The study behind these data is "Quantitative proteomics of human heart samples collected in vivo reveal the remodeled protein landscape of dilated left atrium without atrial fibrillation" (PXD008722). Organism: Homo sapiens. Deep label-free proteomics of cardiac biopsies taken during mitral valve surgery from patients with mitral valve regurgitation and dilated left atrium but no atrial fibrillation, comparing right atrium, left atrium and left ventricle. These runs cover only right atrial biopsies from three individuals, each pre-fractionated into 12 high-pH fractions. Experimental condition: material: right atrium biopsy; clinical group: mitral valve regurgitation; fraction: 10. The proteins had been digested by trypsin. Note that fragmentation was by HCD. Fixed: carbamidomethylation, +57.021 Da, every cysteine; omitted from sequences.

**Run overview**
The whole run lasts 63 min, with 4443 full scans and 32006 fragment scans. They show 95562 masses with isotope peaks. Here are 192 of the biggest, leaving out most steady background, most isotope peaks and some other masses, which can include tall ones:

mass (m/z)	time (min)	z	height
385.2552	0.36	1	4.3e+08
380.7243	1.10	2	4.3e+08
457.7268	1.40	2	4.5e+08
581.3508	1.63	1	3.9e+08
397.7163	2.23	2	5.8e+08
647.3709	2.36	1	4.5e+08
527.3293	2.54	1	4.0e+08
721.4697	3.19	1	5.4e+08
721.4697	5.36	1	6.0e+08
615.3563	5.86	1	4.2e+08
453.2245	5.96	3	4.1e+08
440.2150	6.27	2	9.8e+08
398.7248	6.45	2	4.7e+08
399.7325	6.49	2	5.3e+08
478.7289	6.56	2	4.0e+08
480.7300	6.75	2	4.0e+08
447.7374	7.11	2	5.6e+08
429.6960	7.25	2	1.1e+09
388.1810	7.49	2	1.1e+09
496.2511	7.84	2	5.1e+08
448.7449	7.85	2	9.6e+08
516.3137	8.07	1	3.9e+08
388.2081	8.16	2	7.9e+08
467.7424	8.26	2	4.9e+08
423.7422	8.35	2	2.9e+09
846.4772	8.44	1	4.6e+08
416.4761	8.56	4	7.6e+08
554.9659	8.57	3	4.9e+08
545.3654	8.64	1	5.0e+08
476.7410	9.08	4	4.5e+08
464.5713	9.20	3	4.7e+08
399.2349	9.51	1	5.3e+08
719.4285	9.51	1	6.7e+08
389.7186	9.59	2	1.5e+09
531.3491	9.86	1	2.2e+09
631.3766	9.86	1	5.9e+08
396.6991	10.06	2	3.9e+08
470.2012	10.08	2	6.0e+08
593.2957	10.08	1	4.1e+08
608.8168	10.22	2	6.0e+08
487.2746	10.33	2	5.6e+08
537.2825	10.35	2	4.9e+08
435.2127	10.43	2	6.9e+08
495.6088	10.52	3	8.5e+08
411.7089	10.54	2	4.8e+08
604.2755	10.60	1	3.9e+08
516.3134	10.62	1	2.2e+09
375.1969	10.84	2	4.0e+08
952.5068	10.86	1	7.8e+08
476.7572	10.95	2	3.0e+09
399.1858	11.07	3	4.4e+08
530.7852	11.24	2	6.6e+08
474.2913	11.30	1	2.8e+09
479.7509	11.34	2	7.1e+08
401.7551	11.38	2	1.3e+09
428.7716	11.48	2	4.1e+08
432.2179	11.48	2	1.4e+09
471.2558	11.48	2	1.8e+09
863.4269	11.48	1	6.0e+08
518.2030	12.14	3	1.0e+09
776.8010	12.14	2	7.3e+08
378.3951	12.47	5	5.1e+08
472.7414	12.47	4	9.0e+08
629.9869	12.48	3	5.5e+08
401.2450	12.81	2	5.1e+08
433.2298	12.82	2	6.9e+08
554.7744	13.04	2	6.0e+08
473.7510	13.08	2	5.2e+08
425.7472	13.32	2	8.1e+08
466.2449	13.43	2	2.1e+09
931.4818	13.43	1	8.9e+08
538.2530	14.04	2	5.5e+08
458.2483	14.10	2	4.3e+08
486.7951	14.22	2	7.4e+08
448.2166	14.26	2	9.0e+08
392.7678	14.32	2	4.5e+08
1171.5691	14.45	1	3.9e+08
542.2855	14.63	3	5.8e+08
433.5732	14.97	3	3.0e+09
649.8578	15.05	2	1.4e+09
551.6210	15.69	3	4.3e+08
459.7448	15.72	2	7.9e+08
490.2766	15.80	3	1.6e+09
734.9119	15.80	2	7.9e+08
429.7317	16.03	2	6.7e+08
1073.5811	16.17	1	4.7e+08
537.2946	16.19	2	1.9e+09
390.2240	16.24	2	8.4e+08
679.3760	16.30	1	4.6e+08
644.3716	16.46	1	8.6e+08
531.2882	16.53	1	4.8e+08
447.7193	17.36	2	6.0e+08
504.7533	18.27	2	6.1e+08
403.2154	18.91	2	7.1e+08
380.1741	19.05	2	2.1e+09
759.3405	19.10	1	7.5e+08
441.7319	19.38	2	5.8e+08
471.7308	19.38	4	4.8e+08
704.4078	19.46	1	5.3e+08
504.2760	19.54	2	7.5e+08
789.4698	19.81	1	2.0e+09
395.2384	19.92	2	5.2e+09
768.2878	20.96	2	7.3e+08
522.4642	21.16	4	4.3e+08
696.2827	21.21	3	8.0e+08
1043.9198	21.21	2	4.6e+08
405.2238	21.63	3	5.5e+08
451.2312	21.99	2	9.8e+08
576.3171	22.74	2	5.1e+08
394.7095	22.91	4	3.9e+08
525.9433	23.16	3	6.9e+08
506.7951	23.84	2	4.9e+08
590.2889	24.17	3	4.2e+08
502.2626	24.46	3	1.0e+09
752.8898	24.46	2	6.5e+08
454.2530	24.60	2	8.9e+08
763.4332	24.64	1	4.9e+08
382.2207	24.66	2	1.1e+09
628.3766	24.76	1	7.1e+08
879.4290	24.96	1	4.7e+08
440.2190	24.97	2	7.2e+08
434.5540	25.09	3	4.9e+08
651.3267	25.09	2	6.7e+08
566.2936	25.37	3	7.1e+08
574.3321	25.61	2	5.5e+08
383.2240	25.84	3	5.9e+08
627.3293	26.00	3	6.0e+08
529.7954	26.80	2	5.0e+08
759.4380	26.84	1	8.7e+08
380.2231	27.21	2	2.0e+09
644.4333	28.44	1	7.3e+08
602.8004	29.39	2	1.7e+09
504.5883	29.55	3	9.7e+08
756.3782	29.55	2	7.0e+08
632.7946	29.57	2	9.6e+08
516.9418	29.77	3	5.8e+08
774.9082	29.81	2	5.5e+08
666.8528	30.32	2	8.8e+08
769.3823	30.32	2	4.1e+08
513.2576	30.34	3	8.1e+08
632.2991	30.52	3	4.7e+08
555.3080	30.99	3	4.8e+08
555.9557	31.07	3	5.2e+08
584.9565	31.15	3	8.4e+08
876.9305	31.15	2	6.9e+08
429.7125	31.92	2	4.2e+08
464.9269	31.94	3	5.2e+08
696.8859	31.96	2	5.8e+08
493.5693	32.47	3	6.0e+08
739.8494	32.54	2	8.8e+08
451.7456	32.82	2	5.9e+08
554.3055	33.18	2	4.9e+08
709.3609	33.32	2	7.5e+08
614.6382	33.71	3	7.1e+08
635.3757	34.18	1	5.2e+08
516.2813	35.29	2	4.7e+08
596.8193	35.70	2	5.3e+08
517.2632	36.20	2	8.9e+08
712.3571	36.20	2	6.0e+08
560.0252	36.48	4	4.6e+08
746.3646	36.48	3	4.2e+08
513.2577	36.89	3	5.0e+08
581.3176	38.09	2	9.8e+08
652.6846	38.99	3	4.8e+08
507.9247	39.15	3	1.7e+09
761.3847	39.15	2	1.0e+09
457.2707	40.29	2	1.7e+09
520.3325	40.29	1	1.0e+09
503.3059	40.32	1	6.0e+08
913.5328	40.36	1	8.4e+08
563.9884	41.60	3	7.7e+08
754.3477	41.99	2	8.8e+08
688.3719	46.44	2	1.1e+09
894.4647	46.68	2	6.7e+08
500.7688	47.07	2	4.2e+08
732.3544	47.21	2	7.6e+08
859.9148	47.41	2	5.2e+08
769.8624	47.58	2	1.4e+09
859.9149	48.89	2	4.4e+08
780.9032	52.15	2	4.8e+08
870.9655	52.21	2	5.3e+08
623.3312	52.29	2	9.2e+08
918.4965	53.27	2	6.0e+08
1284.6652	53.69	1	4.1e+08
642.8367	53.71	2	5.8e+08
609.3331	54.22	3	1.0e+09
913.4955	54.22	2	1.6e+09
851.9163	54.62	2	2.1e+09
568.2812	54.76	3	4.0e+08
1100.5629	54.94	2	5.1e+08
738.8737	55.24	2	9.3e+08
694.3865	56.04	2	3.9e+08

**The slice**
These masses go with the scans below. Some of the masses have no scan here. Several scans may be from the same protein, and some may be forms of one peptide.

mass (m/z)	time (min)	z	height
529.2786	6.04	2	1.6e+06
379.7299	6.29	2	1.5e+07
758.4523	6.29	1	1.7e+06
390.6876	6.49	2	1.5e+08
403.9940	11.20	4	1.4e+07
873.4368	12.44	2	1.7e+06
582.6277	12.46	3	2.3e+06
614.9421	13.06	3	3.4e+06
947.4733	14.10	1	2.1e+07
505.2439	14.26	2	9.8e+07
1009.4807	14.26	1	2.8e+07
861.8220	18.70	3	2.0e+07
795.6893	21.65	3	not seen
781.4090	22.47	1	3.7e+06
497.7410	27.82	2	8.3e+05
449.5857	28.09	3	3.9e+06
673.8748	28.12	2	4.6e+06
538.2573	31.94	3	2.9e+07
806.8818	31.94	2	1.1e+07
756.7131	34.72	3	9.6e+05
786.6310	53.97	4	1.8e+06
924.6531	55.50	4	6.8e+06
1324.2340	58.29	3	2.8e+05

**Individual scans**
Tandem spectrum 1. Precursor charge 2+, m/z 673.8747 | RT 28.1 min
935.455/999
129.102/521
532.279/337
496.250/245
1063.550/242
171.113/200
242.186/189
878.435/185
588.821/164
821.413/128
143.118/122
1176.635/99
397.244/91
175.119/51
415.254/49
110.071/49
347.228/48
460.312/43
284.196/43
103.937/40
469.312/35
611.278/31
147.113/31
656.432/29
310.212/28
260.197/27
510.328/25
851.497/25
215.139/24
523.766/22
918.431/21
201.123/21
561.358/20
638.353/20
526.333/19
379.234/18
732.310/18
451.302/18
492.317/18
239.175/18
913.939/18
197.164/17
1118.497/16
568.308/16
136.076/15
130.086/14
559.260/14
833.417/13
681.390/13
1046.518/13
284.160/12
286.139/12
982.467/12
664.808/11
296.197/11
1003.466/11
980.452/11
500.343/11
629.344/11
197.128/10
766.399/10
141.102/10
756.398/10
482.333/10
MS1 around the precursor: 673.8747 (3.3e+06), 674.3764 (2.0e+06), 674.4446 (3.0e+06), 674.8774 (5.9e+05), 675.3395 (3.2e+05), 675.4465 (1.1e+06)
Peak annotations:
y(9) 935.46
y(10)^2 532.28
y(4) 496.25
y(10) 1063.55
b(2) 171.11
int(LK) 242.19
y(8) 878.44
y(11)^2 588.82
y(7) 821.41
a(2) 143.12
y(11) 1176.64
y(1) 175.12
b(3) 284.20
b(5) 469.31
y(5) 611.28
b(9) 851.50
y(10)-NH3^2 523.77
y(9)-NH3 918.43
y(12)^2 638.35
b(6) 526.33
b(5)-H2O 451.30
Y immonium 136.08
y(10)-NH3 1046.52
int(LDG) 286.14
y(12)-H2O^2 629.34
Possible peptides:
  AVLKGGPLDGTYR: near certain
Protein: Carbonic anhydrase 2 (CA2, P00918)

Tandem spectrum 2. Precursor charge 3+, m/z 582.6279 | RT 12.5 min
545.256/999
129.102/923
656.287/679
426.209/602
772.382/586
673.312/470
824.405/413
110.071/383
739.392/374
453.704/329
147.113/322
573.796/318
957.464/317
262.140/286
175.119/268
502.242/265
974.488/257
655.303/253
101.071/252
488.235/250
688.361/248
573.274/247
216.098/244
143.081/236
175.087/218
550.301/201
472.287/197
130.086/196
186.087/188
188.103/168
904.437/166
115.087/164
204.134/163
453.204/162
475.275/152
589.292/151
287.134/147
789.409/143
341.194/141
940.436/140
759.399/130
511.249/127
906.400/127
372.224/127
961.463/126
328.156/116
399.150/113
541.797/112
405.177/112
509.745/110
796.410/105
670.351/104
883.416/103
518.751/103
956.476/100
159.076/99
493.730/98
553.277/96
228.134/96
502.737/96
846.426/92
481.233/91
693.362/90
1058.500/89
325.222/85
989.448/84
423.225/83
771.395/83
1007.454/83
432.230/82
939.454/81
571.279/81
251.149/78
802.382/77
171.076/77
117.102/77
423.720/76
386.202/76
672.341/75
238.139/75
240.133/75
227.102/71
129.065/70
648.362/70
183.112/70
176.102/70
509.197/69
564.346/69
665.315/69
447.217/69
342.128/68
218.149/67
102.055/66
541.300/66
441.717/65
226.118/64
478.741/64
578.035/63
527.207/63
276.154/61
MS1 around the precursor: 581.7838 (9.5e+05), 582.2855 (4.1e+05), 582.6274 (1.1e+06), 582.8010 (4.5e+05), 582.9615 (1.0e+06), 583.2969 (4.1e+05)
Peak annotations:
y(5) 545.26
y(1)-H2O 129.10
y(6)-NH3 656.29
y(7) 772.38
y(6) 673.31
y(1) 147.11
y(9) 957.46
y(2) 262.14
b(10) 974.49
y(6)-H2O 655.30
Q immonium 101.07
y(4) 488.24
b(7) 688.36
b(2) 216.10
y(1)-NH3 130.09
a(2) 188.10
b(6) 589.29
int(TGQ) 287.13
b(8) 789.41
y(9)-NH3 940.44
y(6)-H2O^2 328.16
int(GPED) 399.15
b(7)-H2O 670.35
y(8)-NH3 883.42
b(10)-H2O 956.48
b(9) 846.43
b(8)-H2O 771.40
y(9)-H2O 939.45
b(6)-H2O 571.28
b(9)^2 423.72
b(8)-H2O^2 386.20
int(PED) 342.13
E immonium 102.06
y(8)-H2O^2 441.72
b(10)-H2O^2 478.74
Possible peptides:
  NTSKGTVTGQVQGPEDK: near certain
Protein: Acylphosphatase-2 (ACYP2, P14621)

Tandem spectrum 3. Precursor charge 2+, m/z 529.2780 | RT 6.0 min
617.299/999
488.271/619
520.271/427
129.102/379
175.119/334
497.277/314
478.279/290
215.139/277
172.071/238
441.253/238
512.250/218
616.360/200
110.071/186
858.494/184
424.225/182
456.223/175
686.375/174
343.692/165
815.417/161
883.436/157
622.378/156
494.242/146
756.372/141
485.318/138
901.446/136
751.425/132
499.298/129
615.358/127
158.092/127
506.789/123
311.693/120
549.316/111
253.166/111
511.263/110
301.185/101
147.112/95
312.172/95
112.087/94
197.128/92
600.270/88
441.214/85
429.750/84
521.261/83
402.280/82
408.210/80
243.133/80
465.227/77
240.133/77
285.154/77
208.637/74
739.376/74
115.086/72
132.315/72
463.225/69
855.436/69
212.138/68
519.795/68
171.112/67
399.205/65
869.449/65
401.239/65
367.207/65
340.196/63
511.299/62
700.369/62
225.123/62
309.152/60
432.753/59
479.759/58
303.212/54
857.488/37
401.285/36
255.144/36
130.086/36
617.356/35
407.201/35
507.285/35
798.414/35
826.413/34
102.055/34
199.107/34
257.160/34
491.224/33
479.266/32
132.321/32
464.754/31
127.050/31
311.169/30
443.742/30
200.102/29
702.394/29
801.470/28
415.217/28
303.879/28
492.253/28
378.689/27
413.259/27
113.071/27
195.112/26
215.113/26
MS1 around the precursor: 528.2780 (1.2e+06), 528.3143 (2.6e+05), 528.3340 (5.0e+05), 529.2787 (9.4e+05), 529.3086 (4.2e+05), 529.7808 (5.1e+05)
Peak annotations:
precursor-H2O^2 520.27
y(1)-H2O 129.10
precursor-CH4SO^2 497.28
a(2) 215.14
H immonium 110.07
b(7)^2 456.22
y(5) 686.38
y(5)^2 343.69
y(6) 815.42
y(5)-CH4SO 622.38
y(4)-CH4SO 485.32
y(5)-CH4SO^2 311.69
y(4) 549.32
y(1) 147.11
R-NH3 immonium 112.09
y(3) 402.28
y(6)^2 408.21
b(2) 243.13
y(6)-H2O^2 399.21
b(2)-H2O 225.12
y(7)-CH4SO^2 432.75
y(2) 303.21
y(1)-NH3 130.09
a(1) 102.06
b(4)-H2O 491.22
y(7)^2 464.75
Possible peptides:
  ELEHM(+15.99)VRK: very likely
Another precursor seems to contribute: GNLRPSNSGR (2+, m/z 529.28): b(2) 172.07, y(1) 175.12, b(3) 285.15, b(4) 441.25, y(6) 617.30, b(8) 826.41, b(9) 883.44

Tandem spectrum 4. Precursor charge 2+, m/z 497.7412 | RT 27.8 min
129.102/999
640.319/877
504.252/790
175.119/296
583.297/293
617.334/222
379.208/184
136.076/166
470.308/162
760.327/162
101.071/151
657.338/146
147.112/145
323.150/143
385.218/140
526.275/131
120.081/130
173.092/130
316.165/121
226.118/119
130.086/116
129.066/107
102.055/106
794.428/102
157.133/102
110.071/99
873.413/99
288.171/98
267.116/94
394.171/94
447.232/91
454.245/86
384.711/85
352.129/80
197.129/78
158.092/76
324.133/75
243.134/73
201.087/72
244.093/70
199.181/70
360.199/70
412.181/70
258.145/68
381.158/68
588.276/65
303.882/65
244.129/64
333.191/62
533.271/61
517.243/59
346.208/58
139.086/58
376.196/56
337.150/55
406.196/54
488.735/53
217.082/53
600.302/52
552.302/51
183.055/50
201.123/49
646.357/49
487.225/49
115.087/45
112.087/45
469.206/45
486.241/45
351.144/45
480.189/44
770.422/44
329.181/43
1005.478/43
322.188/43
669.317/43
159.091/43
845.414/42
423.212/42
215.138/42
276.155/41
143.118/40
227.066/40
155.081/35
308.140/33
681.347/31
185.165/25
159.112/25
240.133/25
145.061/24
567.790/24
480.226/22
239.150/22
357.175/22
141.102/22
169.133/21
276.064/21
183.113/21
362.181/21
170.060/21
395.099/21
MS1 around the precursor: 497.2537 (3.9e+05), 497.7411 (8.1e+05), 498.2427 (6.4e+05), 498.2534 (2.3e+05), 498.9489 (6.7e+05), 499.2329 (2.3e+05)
Peak annotations:
y(6) 640.32
y(1) 175.12
y(5) 583.30
y(3) 379.21
Q immonium 101.07
y(4) 526.28
F immonium 120.08
b(4)-H2O 394.17
y(7)^2 384.71
y(1)-NH3 158.09
b(4) 412.18
y(7)-NH3^2 376.20
b(7)^2 337.15
precursor-H2O^2 488.74
R-NH3 immonium 112.09
b(5) 469.21
y(2) 322.19
b(2) 227.07
y(3)-NH3 362.18
Possible peptides:
  (-17.03)-QDKGGFGFR: near certain
Protein: Eukaryotic translation initiation factor 4H (EIF4H, Q15056)
Another precursor seems to contribute: GADIKDCLIGSGQR (3+, m/z 497.25): b(2) 129.07, b(3) 244.09, b(4) 357.18, y(3) 360.20, y(4) 447.23, y(5) 504.25, b(6) 600.30, y(6) 617.33, b(7) 760.33, b(8) 873.41, y(9) 1005.48

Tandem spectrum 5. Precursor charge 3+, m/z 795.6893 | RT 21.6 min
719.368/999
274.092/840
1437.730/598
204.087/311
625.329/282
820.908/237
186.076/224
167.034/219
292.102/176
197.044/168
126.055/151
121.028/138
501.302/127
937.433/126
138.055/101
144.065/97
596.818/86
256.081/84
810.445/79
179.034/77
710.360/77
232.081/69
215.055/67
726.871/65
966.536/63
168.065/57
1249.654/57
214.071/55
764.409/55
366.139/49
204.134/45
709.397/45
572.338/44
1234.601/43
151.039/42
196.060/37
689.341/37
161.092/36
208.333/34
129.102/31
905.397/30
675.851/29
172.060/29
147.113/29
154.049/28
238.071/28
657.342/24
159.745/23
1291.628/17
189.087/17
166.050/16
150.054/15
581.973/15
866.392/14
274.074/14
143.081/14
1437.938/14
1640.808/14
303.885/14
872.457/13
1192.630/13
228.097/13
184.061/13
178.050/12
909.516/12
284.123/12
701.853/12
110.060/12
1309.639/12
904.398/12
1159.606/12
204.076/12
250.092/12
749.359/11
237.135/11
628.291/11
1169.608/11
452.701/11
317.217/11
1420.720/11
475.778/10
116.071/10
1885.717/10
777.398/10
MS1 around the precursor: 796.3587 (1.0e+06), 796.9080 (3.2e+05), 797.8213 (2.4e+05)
Peak annotations:
Y0^2 719.37
NeuAc-H2O oxonium 274.09
Y0 1437.73
HexNAc oxonium 204.09
y(13)^2 625.33
Y1^2 820.91
HexNAc-H2O oxonium 186.08
NeuAc oxonium 292.10
y(5) 501.30
b(10) 937.43
HexNAc fragment oxonium 138.06
HexNAc fragment oxonium 144.07
y(12)^2 596.82
y(8) 810.45
y(10) 966.54
HexNAc-2H2O oxonium 168.07
y(13) 1249.65
HexHexNAc oxonium 366.14
y(2) 204.13
y(7) 709.40
y(6) 572.34
b(13) 1234.60
a(2) 161.09
y(1)-H2O 129.10
y(14)^2 675.85
y(1) 147.11
b(14) 1291.63
b(2) 189.09
b(9) 866.39
Y1 1640.81
y(12) 1192.63
b(3)-H2O 228.10
y(9) 909.52
int(GPE) 284.12
b(7) 628.29
y(3) 317.22
Possible peptides:
  STGPEGVTHAPSLGK with O-linked sugar of composition HexNAc1Hex1NeuAc2 (+947.323 Da); the site is not settled: very likely
Protein: Fibulin-2 (FBLN2, P98095)

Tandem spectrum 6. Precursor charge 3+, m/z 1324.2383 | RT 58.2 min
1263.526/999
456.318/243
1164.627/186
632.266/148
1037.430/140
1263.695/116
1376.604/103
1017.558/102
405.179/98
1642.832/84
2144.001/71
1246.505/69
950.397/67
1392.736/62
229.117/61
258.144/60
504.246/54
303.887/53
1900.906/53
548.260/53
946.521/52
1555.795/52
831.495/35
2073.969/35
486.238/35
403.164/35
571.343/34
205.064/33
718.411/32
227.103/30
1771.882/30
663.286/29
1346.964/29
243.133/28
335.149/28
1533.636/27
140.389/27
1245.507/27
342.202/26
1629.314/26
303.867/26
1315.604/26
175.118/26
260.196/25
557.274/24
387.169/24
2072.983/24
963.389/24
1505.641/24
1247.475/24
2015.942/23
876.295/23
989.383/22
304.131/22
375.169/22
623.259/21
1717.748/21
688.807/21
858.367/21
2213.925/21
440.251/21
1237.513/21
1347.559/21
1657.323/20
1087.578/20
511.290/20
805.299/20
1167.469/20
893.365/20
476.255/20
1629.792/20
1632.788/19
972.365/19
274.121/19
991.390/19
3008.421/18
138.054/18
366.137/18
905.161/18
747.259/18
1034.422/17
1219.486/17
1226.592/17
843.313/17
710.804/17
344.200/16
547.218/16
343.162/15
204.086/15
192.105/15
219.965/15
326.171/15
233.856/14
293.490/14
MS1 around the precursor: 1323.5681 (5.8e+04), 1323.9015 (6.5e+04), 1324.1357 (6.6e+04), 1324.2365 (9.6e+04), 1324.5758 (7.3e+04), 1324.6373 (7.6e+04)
Peak annotations:
y(11) 1263.53
y(11)^2 632.27
y(9) 1037.43
y(12) 1376.60
y(11)-NH3 1246.51
y(8) 950.40
b(2) 229.12
y(4) 548.26
int(ECL) 403.16
int(PE) 227.10
y(5) 663.29
int(IE) 243.13
y(2) 335.15
b(13) 1533.64
y(11)-H2O 1245.51
b(3) 342.20
y(1) 175.12
b(8) 963.39
y(13) 1505.64
y(11)-H2O^2 623.26
b(15) 1717.75
y(12)^2 688.81
b(12) 1347.56
y(7) 893.37
int(CL) 274.12
b(9) 1034.42
int(IDN) 343.16
Possible peptides:
  DLIETCCAAGQQWAIDNDECLEIPESGTEDNVCR isolated at M+2: very likely
Protein: Fibulin-2 (FBLN2, P98095)

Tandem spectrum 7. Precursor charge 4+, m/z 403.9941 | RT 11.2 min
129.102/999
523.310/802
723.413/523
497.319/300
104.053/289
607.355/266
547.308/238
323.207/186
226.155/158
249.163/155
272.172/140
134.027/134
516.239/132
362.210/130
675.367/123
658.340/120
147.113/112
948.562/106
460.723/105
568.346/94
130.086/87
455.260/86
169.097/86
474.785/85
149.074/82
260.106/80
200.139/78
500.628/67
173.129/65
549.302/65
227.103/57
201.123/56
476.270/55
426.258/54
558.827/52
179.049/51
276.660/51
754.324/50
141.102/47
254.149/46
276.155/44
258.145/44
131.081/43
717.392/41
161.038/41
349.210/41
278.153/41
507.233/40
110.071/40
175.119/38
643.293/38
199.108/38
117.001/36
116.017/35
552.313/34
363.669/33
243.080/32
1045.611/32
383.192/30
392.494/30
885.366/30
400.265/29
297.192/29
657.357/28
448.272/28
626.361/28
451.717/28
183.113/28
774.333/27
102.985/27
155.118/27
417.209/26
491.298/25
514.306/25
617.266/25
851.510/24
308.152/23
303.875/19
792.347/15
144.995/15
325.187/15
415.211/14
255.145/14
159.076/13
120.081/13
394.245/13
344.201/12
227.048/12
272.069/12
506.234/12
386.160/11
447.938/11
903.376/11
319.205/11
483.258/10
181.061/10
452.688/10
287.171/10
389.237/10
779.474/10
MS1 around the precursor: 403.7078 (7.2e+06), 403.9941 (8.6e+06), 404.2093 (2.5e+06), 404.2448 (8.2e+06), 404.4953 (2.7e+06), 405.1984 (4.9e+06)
Peak annotations:
y(1)-H2O 129.10
y(9)^2 523.31
y(6) 723.41
y(4) 497.32
b(12)^2 607.36
int(PPK) 323.21
y(2)-H2O 226.16
y(4)^2 249.16
y(6)^2 362.21
y(1) 147.11
y(8) 948.56
b(6) 568.35
y(1)-NH3 130.09
int(PA) 169.10
y(8)^2 474.79
int(AK) 200.14
y(14)^3 500.63
a(2) 173.13
int(PPKPE) 549.30
int(PE) 227.10
b(2) 201.12
y(7)^2 426.26
b(11)^2 558.83
int(PA-CO) 141.10
b(3)-H2O 254.15
int(SA-CO) 131.08
y(9)^3 349.21
int(PE-CO) 199.11
y(9) 1045.61
y(3) 400.27
int(AKP) 297.19
y(5) 626.36
b(2)-H2O 183.11
int(PAPPK) 491.30
y(9)-H2O^2 514.31
y(7) 851.51
int(SA) 159.08
int(KPAP) 394.25
y(12)^3 447.94
int(SAK) 287.17
Possible peptides:
  LSAKPAPPKPEPRPK: toss-up
  LSAKPAPPKPEPKPR: long shot
The fragments do not clearly separate these candidates.
Another precursor seems to contribute: MQASIEK (2+, m/z 403.71): b(2) 260.11, y(2) 276.16, y(3) 389.24, y(4) 476.27, y(5) 547.31, y(6) 675.37

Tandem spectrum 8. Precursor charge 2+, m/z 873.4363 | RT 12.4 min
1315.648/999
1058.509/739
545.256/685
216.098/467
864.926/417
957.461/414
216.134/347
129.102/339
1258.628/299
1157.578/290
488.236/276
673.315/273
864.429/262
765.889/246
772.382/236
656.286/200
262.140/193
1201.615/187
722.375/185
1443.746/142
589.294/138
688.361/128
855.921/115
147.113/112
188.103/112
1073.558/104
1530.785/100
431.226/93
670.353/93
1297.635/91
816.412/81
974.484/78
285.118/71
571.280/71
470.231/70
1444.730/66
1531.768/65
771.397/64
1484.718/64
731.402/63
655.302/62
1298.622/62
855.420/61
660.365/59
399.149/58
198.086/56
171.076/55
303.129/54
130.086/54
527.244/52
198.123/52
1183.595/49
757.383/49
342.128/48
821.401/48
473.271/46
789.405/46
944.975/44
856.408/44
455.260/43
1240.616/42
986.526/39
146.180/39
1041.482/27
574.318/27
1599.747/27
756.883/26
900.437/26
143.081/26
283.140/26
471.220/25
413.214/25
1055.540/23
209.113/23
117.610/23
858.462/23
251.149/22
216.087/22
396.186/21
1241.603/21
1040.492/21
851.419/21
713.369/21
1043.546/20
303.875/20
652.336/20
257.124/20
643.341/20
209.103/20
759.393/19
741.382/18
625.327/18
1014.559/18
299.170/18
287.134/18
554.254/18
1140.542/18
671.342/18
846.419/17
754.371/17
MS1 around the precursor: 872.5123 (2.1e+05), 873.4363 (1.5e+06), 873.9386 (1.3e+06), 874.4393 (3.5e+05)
The same neutral mass as scan 2, in a different charge state and at about the same time. Recurring here: scan 2's b(10), y(1), y(2), y(4), y(5), y(6), y(7) and y(9).
Peak annotations:
y(13) 1315.65
y(10) 1058.51
y(5) 545.26
b(2) 216.10
precursor-NH3^2 864.93
y(9) 957.46
int(SK) 216.13
y(1)-H2O 129.10
b(13) 1258.63
y(11) 1157.58
y(4) 488.24
y(6) 673.32
precursor-H2O^2 864.43
y(15)^2 765.89
y(7) 772.38
y(6)-NH3 656.29
y(2) 262.14
b(12) 1201.62
y(14)^2 722.38
y(14) 1443.75
b(6) 589.29
b(7) 688.36
y(1) 147.11
a(2) 188.10
b(11) 1073.56
y(15) 1530.79
b(4) 431.23
b(7)-H2O 670.35
y(13)-H2O 1297.64
y(16)^2 816.41
b(10) 974.48
b(3)-H2O 285.12
b(6)-H2O 571.28
b(5)-H2O 470.23
b(8)-H2O 771.40
b(15) 1484.72
y(6)-H2O 655.30
y(13)-NH3 1298.62
a(7) 660.37
int(GPED) 399.15
b(2)-H2O 198.09
b(3) 303.13
y(1)-NH3 130.09
y(5)-H2O 527.24
int(SK-H2O) 198.12
b(12)-H2O 1183.60
y(15)-NH3^2 757.38
int(PED) 342.13
b(8) 789.41
b(13)-H2O 1240.62
y(10)-NH3 1041.48
b(16) 1599.75
y(15)-H2O^2 756.88
y(8) 900.44
int(QGP) 283.14
b(5)-NH3 471.22
b(4)-H2O 413.21
b(11)-H2O 1055.54
b(13)-NH3 1241.60
y(10)-H2O 1040.49
y(14)-H2O^2 713.37
int(TGQ) 287.13
y(11)-NH3 1140.54
b(7)-NH3 671.34
y(7)-H2O 754.37
Possible peptides:
  NTSKGTVTGQVQGPEDK: near certain
Protein: Acylphosphatase-2 (ACYP2, P14621)

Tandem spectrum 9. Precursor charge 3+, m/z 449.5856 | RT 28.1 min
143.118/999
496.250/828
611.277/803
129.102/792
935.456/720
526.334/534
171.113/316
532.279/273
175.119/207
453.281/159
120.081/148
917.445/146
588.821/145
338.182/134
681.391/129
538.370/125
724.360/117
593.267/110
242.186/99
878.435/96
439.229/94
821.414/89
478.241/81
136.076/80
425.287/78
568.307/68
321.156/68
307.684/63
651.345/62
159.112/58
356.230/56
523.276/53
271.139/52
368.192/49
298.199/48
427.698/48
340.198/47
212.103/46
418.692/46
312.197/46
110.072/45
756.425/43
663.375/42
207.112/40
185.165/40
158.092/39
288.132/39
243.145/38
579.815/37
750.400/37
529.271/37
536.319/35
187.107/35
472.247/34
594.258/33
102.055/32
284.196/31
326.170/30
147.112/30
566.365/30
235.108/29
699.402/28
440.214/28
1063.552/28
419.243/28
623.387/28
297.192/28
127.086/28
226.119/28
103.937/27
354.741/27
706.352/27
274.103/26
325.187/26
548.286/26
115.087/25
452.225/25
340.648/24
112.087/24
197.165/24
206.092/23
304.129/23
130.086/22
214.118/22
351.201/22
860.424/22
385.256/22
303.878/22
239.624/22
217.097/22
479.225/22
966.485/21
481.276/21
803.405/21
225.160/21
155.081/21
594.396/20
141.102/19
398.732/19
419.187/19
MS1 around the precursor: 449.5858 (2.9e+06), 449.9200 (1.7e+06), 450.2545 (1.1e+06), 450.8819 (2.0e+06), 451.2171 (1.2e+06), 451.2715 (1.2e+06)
Same neutral mass as scan 1, at another charge and at about the same time. Recurring here: scan 1's y(4), y(5), y(7), y(8), y(9), y(10), y(10)^2 and y(11)^2.
Peak annotations:
a(2) 143.12
y(4) 496.25
y(5) 611.28
y(9) 935.46
b(6) 526.33
b(2) 171.11
y(10)^2 532.28
y(1) 175.12
y(9)-H2O 917.45
y(11)^2 588.82
y(2) 338.18
y(6) 724.36
y(5)-H2O 593.27
int(LK) 242.19
y(8) 878.44
y(3) 439.23
y(7) 821.41
y(4)-H2O 478.24
Y immonium 136.08
y(2)-NH3 321.16
int(LKGG) 356.23
y(10)-H2O^2 523.28
int(KGGP) 340.20
int(GGP) 212.10
b(7)^2 312.20
y(1)-NH3 158.09
int(KGG) 243.15
y(11)-H2O^2 579.82
b(3) 284.20
int(PLD) 326.17
y(10) 1063.55
b(7) 623.39
int(GP-CO) 127.09
y(6)-H2O 706.35
int(DGT) 274.10
int(GGPL) 325.19
R-NH3 immonium 112.09
y(8)-H2O 860.42
y(4)-H2O^2 239.62
y(4)-NH3 479.23
y(7)-H2O 803.41
int(GP) 155.08
Possible peptides:
  AVLKGGPLDGTYR: near certain
Protein: Carbonic anhydrase 2 (CA2, P00918)

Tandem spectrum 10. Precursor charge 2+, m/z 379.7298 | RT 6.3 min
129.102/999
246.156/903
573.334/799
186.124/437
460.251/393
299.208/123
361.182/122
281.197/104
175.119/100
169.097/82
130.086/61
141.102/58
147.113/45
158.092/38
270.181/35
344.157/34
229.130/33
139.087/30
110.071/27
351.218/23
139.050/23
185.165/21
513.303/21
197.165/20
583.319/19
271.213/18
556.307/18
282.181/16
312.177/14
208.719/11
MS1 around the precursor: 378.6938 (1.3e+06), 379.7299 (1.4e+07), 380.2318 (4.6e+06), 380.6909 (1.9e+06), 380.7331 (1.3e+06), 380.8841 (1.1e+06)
Peak annotations:
y(2) 246.16
y(5) 573.33
b(2) 186.12
y(4) 460.25
b(3) 299.21
y(3) 361.18
b(3)-H2O 281.20
y(1) 175.12
b(2)-NH3 169.10
y(1)-NH3 158.09
y(3)-NH3 344.16
y(2)-NH3 229.13
y(6)^2 351.22
b(5) 513.30
a(3) 271.21
y(5)-NH3 556.31
b(3)-NH3 282.18
Possible peptides:
  GKIVDAR: near certain
Protein: Iron-sulfur cluster assembly enzyme ISCU (ISCU, Q9H1K1)

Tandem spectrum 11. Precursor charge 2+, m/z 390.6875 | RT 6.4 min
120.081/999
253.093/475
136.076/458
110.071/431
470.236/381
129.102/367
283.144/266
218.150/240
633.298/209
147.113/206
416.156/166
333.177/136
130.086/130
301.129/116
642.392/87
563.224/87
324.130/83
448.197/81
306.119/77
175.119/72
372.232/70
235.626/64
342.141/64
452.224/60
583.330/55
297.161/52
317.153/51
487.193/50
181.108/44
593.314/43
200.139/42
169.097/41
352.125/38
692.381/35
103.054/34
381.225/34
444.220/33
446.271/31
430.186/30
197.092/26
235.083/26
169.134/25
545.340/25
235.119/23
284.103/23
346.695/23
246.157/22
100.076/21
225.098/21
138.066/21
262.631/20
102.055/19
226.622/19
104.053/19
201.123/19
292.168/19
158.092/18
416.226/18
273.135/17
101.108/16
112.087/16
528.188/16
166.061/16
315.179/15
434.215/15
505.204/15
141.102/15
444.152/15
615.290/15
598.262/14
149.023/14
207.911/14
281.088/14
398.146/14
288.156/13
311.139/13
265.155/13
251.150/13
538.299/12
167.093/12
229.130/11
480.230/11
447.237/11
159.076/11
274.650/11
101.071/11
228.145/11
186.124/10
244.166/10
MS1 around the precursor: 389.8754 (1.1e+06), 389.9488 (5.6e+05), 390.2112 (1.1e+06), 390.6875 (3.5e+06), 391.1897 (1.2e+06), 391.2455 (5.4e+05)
Peak annotations: -
Possible peptides: unknown

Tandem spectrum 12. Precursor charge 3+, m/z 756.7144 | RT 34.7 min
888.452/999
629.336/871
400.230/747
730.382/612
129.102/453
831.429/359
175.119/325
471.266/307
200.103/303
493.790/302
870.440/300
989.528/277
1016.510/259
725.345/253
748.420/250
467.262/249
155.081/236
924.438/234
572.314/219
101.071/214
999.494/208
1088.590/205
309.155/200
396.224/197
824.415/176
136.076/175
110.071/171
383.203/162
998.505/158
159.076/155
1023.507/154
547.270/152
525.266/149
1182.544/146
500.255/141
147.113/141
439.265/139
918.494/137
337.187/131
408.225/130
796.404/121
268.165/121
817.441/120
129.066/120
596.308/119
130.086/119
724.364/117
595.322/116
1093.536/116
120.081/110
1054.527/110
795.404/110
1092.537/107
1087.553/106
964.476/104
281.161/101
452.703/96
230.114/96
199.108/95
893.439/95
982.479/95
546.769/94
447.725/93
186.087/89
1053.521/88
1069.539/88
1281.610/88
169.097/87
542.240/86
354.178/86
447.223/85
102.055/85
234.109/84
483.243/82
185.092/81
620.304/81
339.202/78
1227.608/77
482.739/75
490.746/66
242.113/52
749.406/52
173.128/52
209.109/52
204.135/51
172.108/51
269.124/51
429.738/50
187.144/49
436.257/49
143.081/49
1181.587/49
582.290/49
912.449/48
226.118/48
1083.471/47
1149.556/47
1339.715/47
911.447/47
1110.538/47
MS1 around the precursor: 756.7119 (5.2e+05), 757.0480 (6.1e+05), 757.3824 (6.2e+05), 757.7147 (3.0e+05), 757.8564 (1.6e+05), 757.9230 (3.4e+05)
Peak annotations:
y(10) 888.45
y(7) 629.34
y(4) 400.23
y(8) 730.38
y(9) 831.43
y(1) 175.12
y(5) 471.27
b(3) 200.10
y(10)-H2O 870.44
y(11) 1016.51
b(6) 467.26
int(PG) 155.08
b(10) 924.44
y(6) 572.31
a(2) 101.07
y(11)-NH3 999.49
int(PGIQ) 396.22
y(4)-NH3 383.20
y(11)-H2O 998.51
int(SA) 159.08
b(11) 1023.51
int(PGIQE) 525.27
a(6) 439.27
int(PGI) 268.17
b(2) 129.07
b(8) 724.36
b(7) 595.32
b(12)-H2O 13C 1093.54
b(9) 795.40
b(12)-H2O 1092.54
y(12) 1087.55
int(SAA) 230.11
int(QG) 186.09
y(12)-H2O 1069.54
int(AP) 169.10
b(5) 354.18
E immonium 102.06
int(APGI) 339.20
y(14)-H2O 1227.61
a(3) 172.11
int(AA) 143.08
b(13) 1181.59
int(GAP) 226.12
b(12) 1110.54
Possible peptides:
  AGAPGIQEAEVSAAQGTTGTAPGAR: near certain
Protein: Coiled-coil domain-containing protein 8 (CCDC8, Q9H0W5)

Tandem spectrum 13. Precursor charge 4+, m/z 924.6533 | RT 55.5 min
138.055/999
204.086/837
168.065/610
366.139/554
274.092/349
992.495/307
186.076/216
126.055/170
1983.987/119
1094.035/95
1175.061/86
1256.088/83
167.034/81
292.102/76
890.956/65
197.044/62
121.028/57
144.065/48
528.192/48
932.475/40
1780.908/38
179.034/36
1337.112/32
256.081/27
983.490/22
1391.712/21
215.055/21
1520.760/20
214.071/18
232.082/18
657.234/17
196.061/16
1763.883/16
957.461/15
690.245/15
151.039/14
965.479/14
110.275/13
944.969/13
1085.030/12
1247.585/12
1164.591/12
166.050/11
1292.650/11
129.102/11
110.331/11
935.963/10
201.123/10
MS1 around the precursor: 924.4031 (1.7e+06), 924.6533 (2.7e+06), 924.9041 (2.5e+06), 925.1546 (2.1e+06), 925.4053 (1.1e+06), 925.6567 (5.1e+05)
Peak annotations:
HexNAc fragment oxonium 138.06
HexNAc oxonium 204.09
HexNAc-2H2O oxonium 168.07
HexHexNAc oxonium 366.14
NeuAc-H2O oxonium 274.09
Y1^2 992.50
HexNAc-H2O oxonium 186.08
Y1 1983.99
Y2^2 1094.04
Y3^2 1175.06
Y4^2 1256.09
NeuAc oxonium 292.10
Y0^2 890.96
HexNAc fragment oxonium 144.07
Hex2HexNAc oxonium 528.19
Y0 1780.91
Y5^2 1337.11
b(12) 1391.71
b(13) 1520.76
HexHexNAcNeuAc oxonium 657.23
b(10) 1164.59
b(11) 1292.65
y(1)-H2O 129.10
a(2) 201.12
Possible peptides:
  DLQSLEDILHQVEN(+1913.68)K isolated at M+1: very likely
Protein: Fibrinogen gamma chain (FGG, P02679)

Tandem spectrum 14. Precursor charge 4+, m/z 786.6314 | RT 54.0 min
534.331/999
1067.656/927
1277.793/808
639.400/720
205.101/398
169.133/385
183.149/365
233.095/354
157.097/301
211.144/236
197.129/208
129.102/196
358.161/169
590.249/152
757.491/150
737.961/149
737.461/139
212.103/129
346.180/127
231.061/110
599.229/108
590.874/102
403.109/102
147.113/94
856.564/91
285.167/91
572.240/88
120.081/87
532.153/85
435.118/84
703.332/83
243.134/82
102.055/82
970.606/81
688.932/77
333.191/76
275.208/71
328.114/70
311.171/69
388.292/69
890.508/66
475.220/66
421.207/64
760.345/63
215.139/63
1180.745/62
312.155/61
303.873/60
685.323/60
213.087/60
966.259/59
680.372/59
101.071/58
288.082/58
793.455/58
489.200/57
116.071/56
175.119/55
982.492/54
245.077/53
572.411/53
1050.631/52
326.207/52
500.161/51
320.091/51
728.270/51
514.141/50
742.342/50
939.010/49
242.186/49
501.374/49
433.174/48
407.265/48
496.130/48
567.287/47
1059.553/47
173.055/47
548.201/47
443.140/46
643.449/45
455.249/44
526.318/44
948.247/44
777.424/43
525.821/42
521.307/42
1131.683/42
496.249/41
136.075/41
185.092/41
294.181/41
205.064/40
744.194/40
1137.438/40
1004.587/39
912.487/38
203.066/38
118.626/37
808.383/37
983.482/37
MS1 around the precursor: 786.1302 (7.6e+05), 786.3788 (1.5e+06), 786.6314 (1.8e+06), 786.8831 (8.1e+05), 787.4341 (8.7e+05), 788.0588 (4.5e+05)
Peak annotations:
y(10)^2 534.33
y(10) 1067.66
y(12) 1277.79
y(12)^2 639.40
a(2) 205.10
int(PV-CO) 169.13
int(PL-CO) 183.15
b(2) 233.10
int(PL) 211.14
int(PV) 197.13
y(1)-H2O 129.10
int(LED) 358.16
b(5) 590.25
y(7) 757.49
y(14)^2 13C 737.96
y(14)^2 737.46
int(PN) 212.10
b(3) 346.18
int(DD) 231.06
y(11)^2 590.87
int(GDDD) 403.11
y(1) 147.11
y(8) 856.56
b(5)-H2O 572.24
int(GM(+15.99)DD) 435.12
b(6) 703.33
int(LE) 243.13
E immonium 102.06
y(9) 970.61
y(13)^2 688.93
y(2) 275.21
int(DDP) 328.11
int(PNV) 311.17
y(3) 388.29
b(4) 475.22
int(LE-CO) 215.14
y(11) 1180.75
int(DPV) 312.16
b(6)-H2O 685.32
int(DP) 213.09
int(GDD) 288.08
int(MLED) 489.20
int(ED) 245.08
y(5) 572.41
y(10)-NH3 1050.63
int(GM(+15.99)D) 320.09
b(7)-H2O 742.34
int(LK) 242.19
y(4) 501.37
int(DLGM(+15.99)) 433.17
int(PVPL) 407.27
int(PNVNAA) 567.29
int(GD) 173.06
int(DDDP) 443.14
y(6) 643.45
y(10)-NH3^2 13C 526.32
y(10)-NH3^2 525.82
int(PLPNV) 521.31
int(PNVNA) 496.25
int(DP-CO) 185.09
int(PVP) 294.18
int(GM(+15.99)) 205.06
b(10) 1137.44
int(DD-CO) 203.07
Possible peptides:
  TMLEDLGM(+15.99)DDEGDDDPVPLPNVNAAILKK isolated at M+2: near certain
Protein: S-phase kinase-associated protein 1 (SKP1, P63208)

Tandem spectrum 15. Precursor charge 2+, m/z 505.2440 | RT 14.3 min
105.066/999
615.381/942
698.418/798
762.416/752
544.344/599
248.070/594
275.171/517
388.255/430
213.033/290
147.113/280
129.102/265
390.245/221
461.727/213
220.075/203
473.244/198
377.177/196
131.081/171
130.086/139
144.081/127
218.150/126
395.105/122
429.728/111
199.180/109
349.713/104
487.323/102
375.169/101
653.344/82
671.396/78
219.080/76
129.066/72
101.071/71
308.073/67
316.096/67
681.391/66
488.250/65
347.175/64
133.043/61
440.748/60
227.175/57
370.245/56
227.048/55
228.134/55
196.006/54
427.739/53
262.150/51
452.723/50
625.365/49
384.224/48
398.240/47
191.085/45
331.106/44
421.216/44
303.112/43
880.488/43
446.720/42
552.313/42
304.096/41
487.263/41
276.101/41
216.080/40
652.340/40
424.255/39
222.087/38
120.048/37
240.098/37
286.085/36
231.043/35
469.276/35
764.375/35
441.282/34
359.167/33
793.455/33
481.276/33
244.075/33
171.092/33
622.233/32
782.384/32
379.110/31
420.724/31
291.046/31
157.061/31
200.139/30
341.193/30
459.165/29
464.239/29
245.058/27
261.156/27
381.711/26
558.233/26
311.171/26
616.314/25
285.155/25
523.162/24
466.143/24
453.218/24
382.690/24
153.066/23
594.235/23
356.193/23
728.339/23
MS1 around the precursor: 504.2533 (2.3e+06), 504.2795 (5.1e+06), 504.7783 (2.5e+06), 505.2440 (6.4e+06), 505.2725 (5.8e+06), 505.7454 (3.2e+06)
Peak annotations:
y(7) 615.38
y(8)-CH4SO 698.42
y(8) 762.42
y(6) 544.34
b(2) 248.07
y(3) 275.17
y(4) 388.26
y(1) 147.11
y(1)-H2O 129.10
y(9)^2 461.73
a(2) 220.08
precursor-CH4SO^2 473.24
y(1)-NH3 130.09
y(2) 218.15
b(3) 395.11
y(9)-CH4SO^2 429.73
y(8)-CH4SO^2 349.71
y(5) 487.32
int(M(+15.99)AGV) 375.17
int(M(+15.99)A) 219.08
int(AG) 129.07
int(AG-CO) 101.07
int(CM(+15.99)) 308.07
C(cam) immonium 133.04
y(4)-H2O 370.25
int(AGV) 228.13
int(M(+15.99)A-CO) 191.09
b(3)-CH4SO 331.11
int(M(+15.99)AG) 276.10
b(6) 622.23
int(CM(+15.99)A) 379.11
y(2)-H2O 200.14
b(5)-CH4SO 459.17
y(8)^2 381.71
b(6)-CH4SO 558.23
b(5) 523.16
b(4) 466.14
y(9)-NH3^2 453.22
a(6) 594.24
b(8)-CH4SO 728.34
Possible peptides:
  SCM(+15.99)AGVLGAK: near certain
Protein: Fibulin-2 (FBLN2, P98095)

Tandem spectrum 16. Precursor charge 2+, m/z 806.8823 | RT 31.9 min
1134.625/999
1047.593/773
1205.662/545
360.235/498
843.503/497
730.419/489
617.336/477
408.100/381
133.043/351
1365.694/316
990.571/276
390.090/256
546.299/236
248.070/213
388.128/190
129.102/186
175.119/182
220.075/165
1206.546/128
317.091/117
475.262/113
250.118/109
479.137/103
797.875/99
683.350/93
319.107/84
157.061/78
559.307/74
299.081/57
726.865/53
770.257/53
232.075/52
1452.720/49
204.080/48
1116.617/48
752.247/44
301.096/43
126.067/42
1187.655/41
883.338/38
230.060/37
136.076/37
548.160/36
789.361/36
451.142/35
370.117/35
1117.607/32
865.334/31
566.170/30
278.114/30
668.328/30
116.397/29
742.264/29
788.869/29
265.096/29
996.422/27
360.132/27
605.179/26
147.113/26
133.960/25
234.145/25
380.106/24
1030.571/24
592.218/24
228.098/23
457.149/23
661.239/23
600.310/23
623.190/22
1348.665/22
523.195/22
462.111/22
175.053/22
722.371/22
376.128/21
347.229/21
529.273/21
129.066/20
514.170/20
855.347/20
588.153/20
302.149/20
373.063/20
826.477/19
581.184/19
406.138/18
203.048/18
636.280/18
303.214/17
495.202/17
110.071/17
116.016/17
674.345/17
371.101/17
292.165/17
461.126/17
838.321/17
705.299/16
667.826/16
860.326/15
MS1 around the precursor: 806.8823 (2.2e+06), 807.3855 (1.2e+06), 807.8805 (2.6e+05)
Peak annotations:
y(11) 1134.63
y(10) 1047.59
y(12) 1205.66
y(3) 360.24
y(8) 843.50
y(7) 730.42
y(6) 617.34
b(3) 408.10
a(1) 133.04
y(13) 1365.69
y(9) 990.57
b(3)-H2O 390.09
y(5) 546.30
b(2) 248.07
y(1) 175.12
a(2) 220.08
y(4) 475.26
b(4) 479.14
precursor-H2O^2 797.88
y(13)^2 683.35
int(SCA) 319.11
y(11)-NH3^2 559.31
y(14)^2 726.87
b(7) 770.26
int(CA) 232.08
y(14) 1452.72
int(CA-CO) 204.08
y(11)-H2O 1116.62
b(7)-H2O 752.25
int(SCA-H2O) 301.10
y(12)-H2O 1187.66
b(8) 883.34
b(2)-H2O 230.06
b(5)-H2O 548.16
a(4) 451.14
y(11)-NH3 1117.61
b(8)-H2O 865.33
b(5) 566.17
a(7) 742.26
b(9) 996.42
b(6)-H2O 605.18
a(3) 380.11
y(10)-NH3 1030.57
y(6)-NH3 600.31
b(6) 623.19
y(13)-NH3 1348.67
int(CASG) 376.13
y(5)-NH3 529.27
a(8) 855.35
y(8)-NH3 826.48
int(SCAS) 406.14
y(2) 303.21
y(13)-H2O^2 674.35
b(4)-H2O 461.13
Possible peptides:
  CSCASGFLLAADGKR: near certain
Protein: Fibulin-2 (FBLN2, P98095)

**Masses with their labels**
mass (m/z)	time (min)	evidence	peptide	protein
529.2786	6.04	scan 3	ELEHM(+15.99)VRK	-
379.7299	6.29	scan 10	GKIVDAR	ISCU
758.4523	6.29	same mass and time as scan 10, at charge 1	GKIVDAR	ISCU
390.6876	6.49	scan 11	unlabelled	-
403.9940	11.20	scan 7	LSAKPAPPKPEPRPK (uncertain)	-
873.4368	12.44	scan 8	NTSKGTVTGQVQGPEDK	ACYP2
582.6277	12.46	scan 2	NTSKGTVTGQVQGPEDK	ACYP2
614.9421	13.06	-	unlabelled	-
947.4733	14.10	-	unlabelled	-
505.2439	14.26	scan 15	SCM(+15.99)AGVLGAK	FBLN2
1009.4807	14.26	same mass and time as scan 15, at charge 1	SCM(+15.99)AGVLGAK	FBLN2
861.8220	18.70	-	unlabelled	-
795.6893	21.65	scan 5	STGPEGVTHAPSLGK, carrying O-linked sugar of composition HexNAc1Hex1NeuAc2 (+947.323 Da) at an undetermined site	FBLN2
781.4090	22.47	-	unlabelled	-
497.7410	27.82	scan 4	(-17.03)-QDKGGFGFR	EIF4H
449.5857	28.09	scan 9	AVLKGGPLDGTYR	CA2
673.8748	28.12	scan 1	AVLKGGPLDGTYR	CA2
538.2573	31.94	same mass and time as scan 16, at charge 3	CSCASGFLLAADGKR	FBLN2
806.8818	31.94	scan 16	CSCASGFLLAADGKR	FBLN2
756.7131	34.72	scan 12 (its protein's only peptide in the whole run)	AGAPGIQEAEVSAAQGTTGTAPGAR	CCDC8 (rests on one peptide)
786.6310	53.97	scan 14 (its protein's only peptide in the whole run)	TMLEDLGM(+15.99)DDEGDDDPVPLPNVNAAILKK isolated at M+2	SKP1 (rests on one peptide)
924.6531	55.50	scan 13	DLQSLEDILHQVEN(+1913.68)K isolated at M+1	FGG
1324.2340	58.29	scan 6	DLIETCCAAGQQWAIDNDECLEIPESGTEDNVCR isolated at M+2	FBLN2

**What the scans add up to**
- Scans 5, 6, 15 and 16: 4 peptides of Fibulin-2 (FBLN2, P98095). These scans cover residues 350-364, 440-473, 488-497 and 926-940 of its 1184 residues.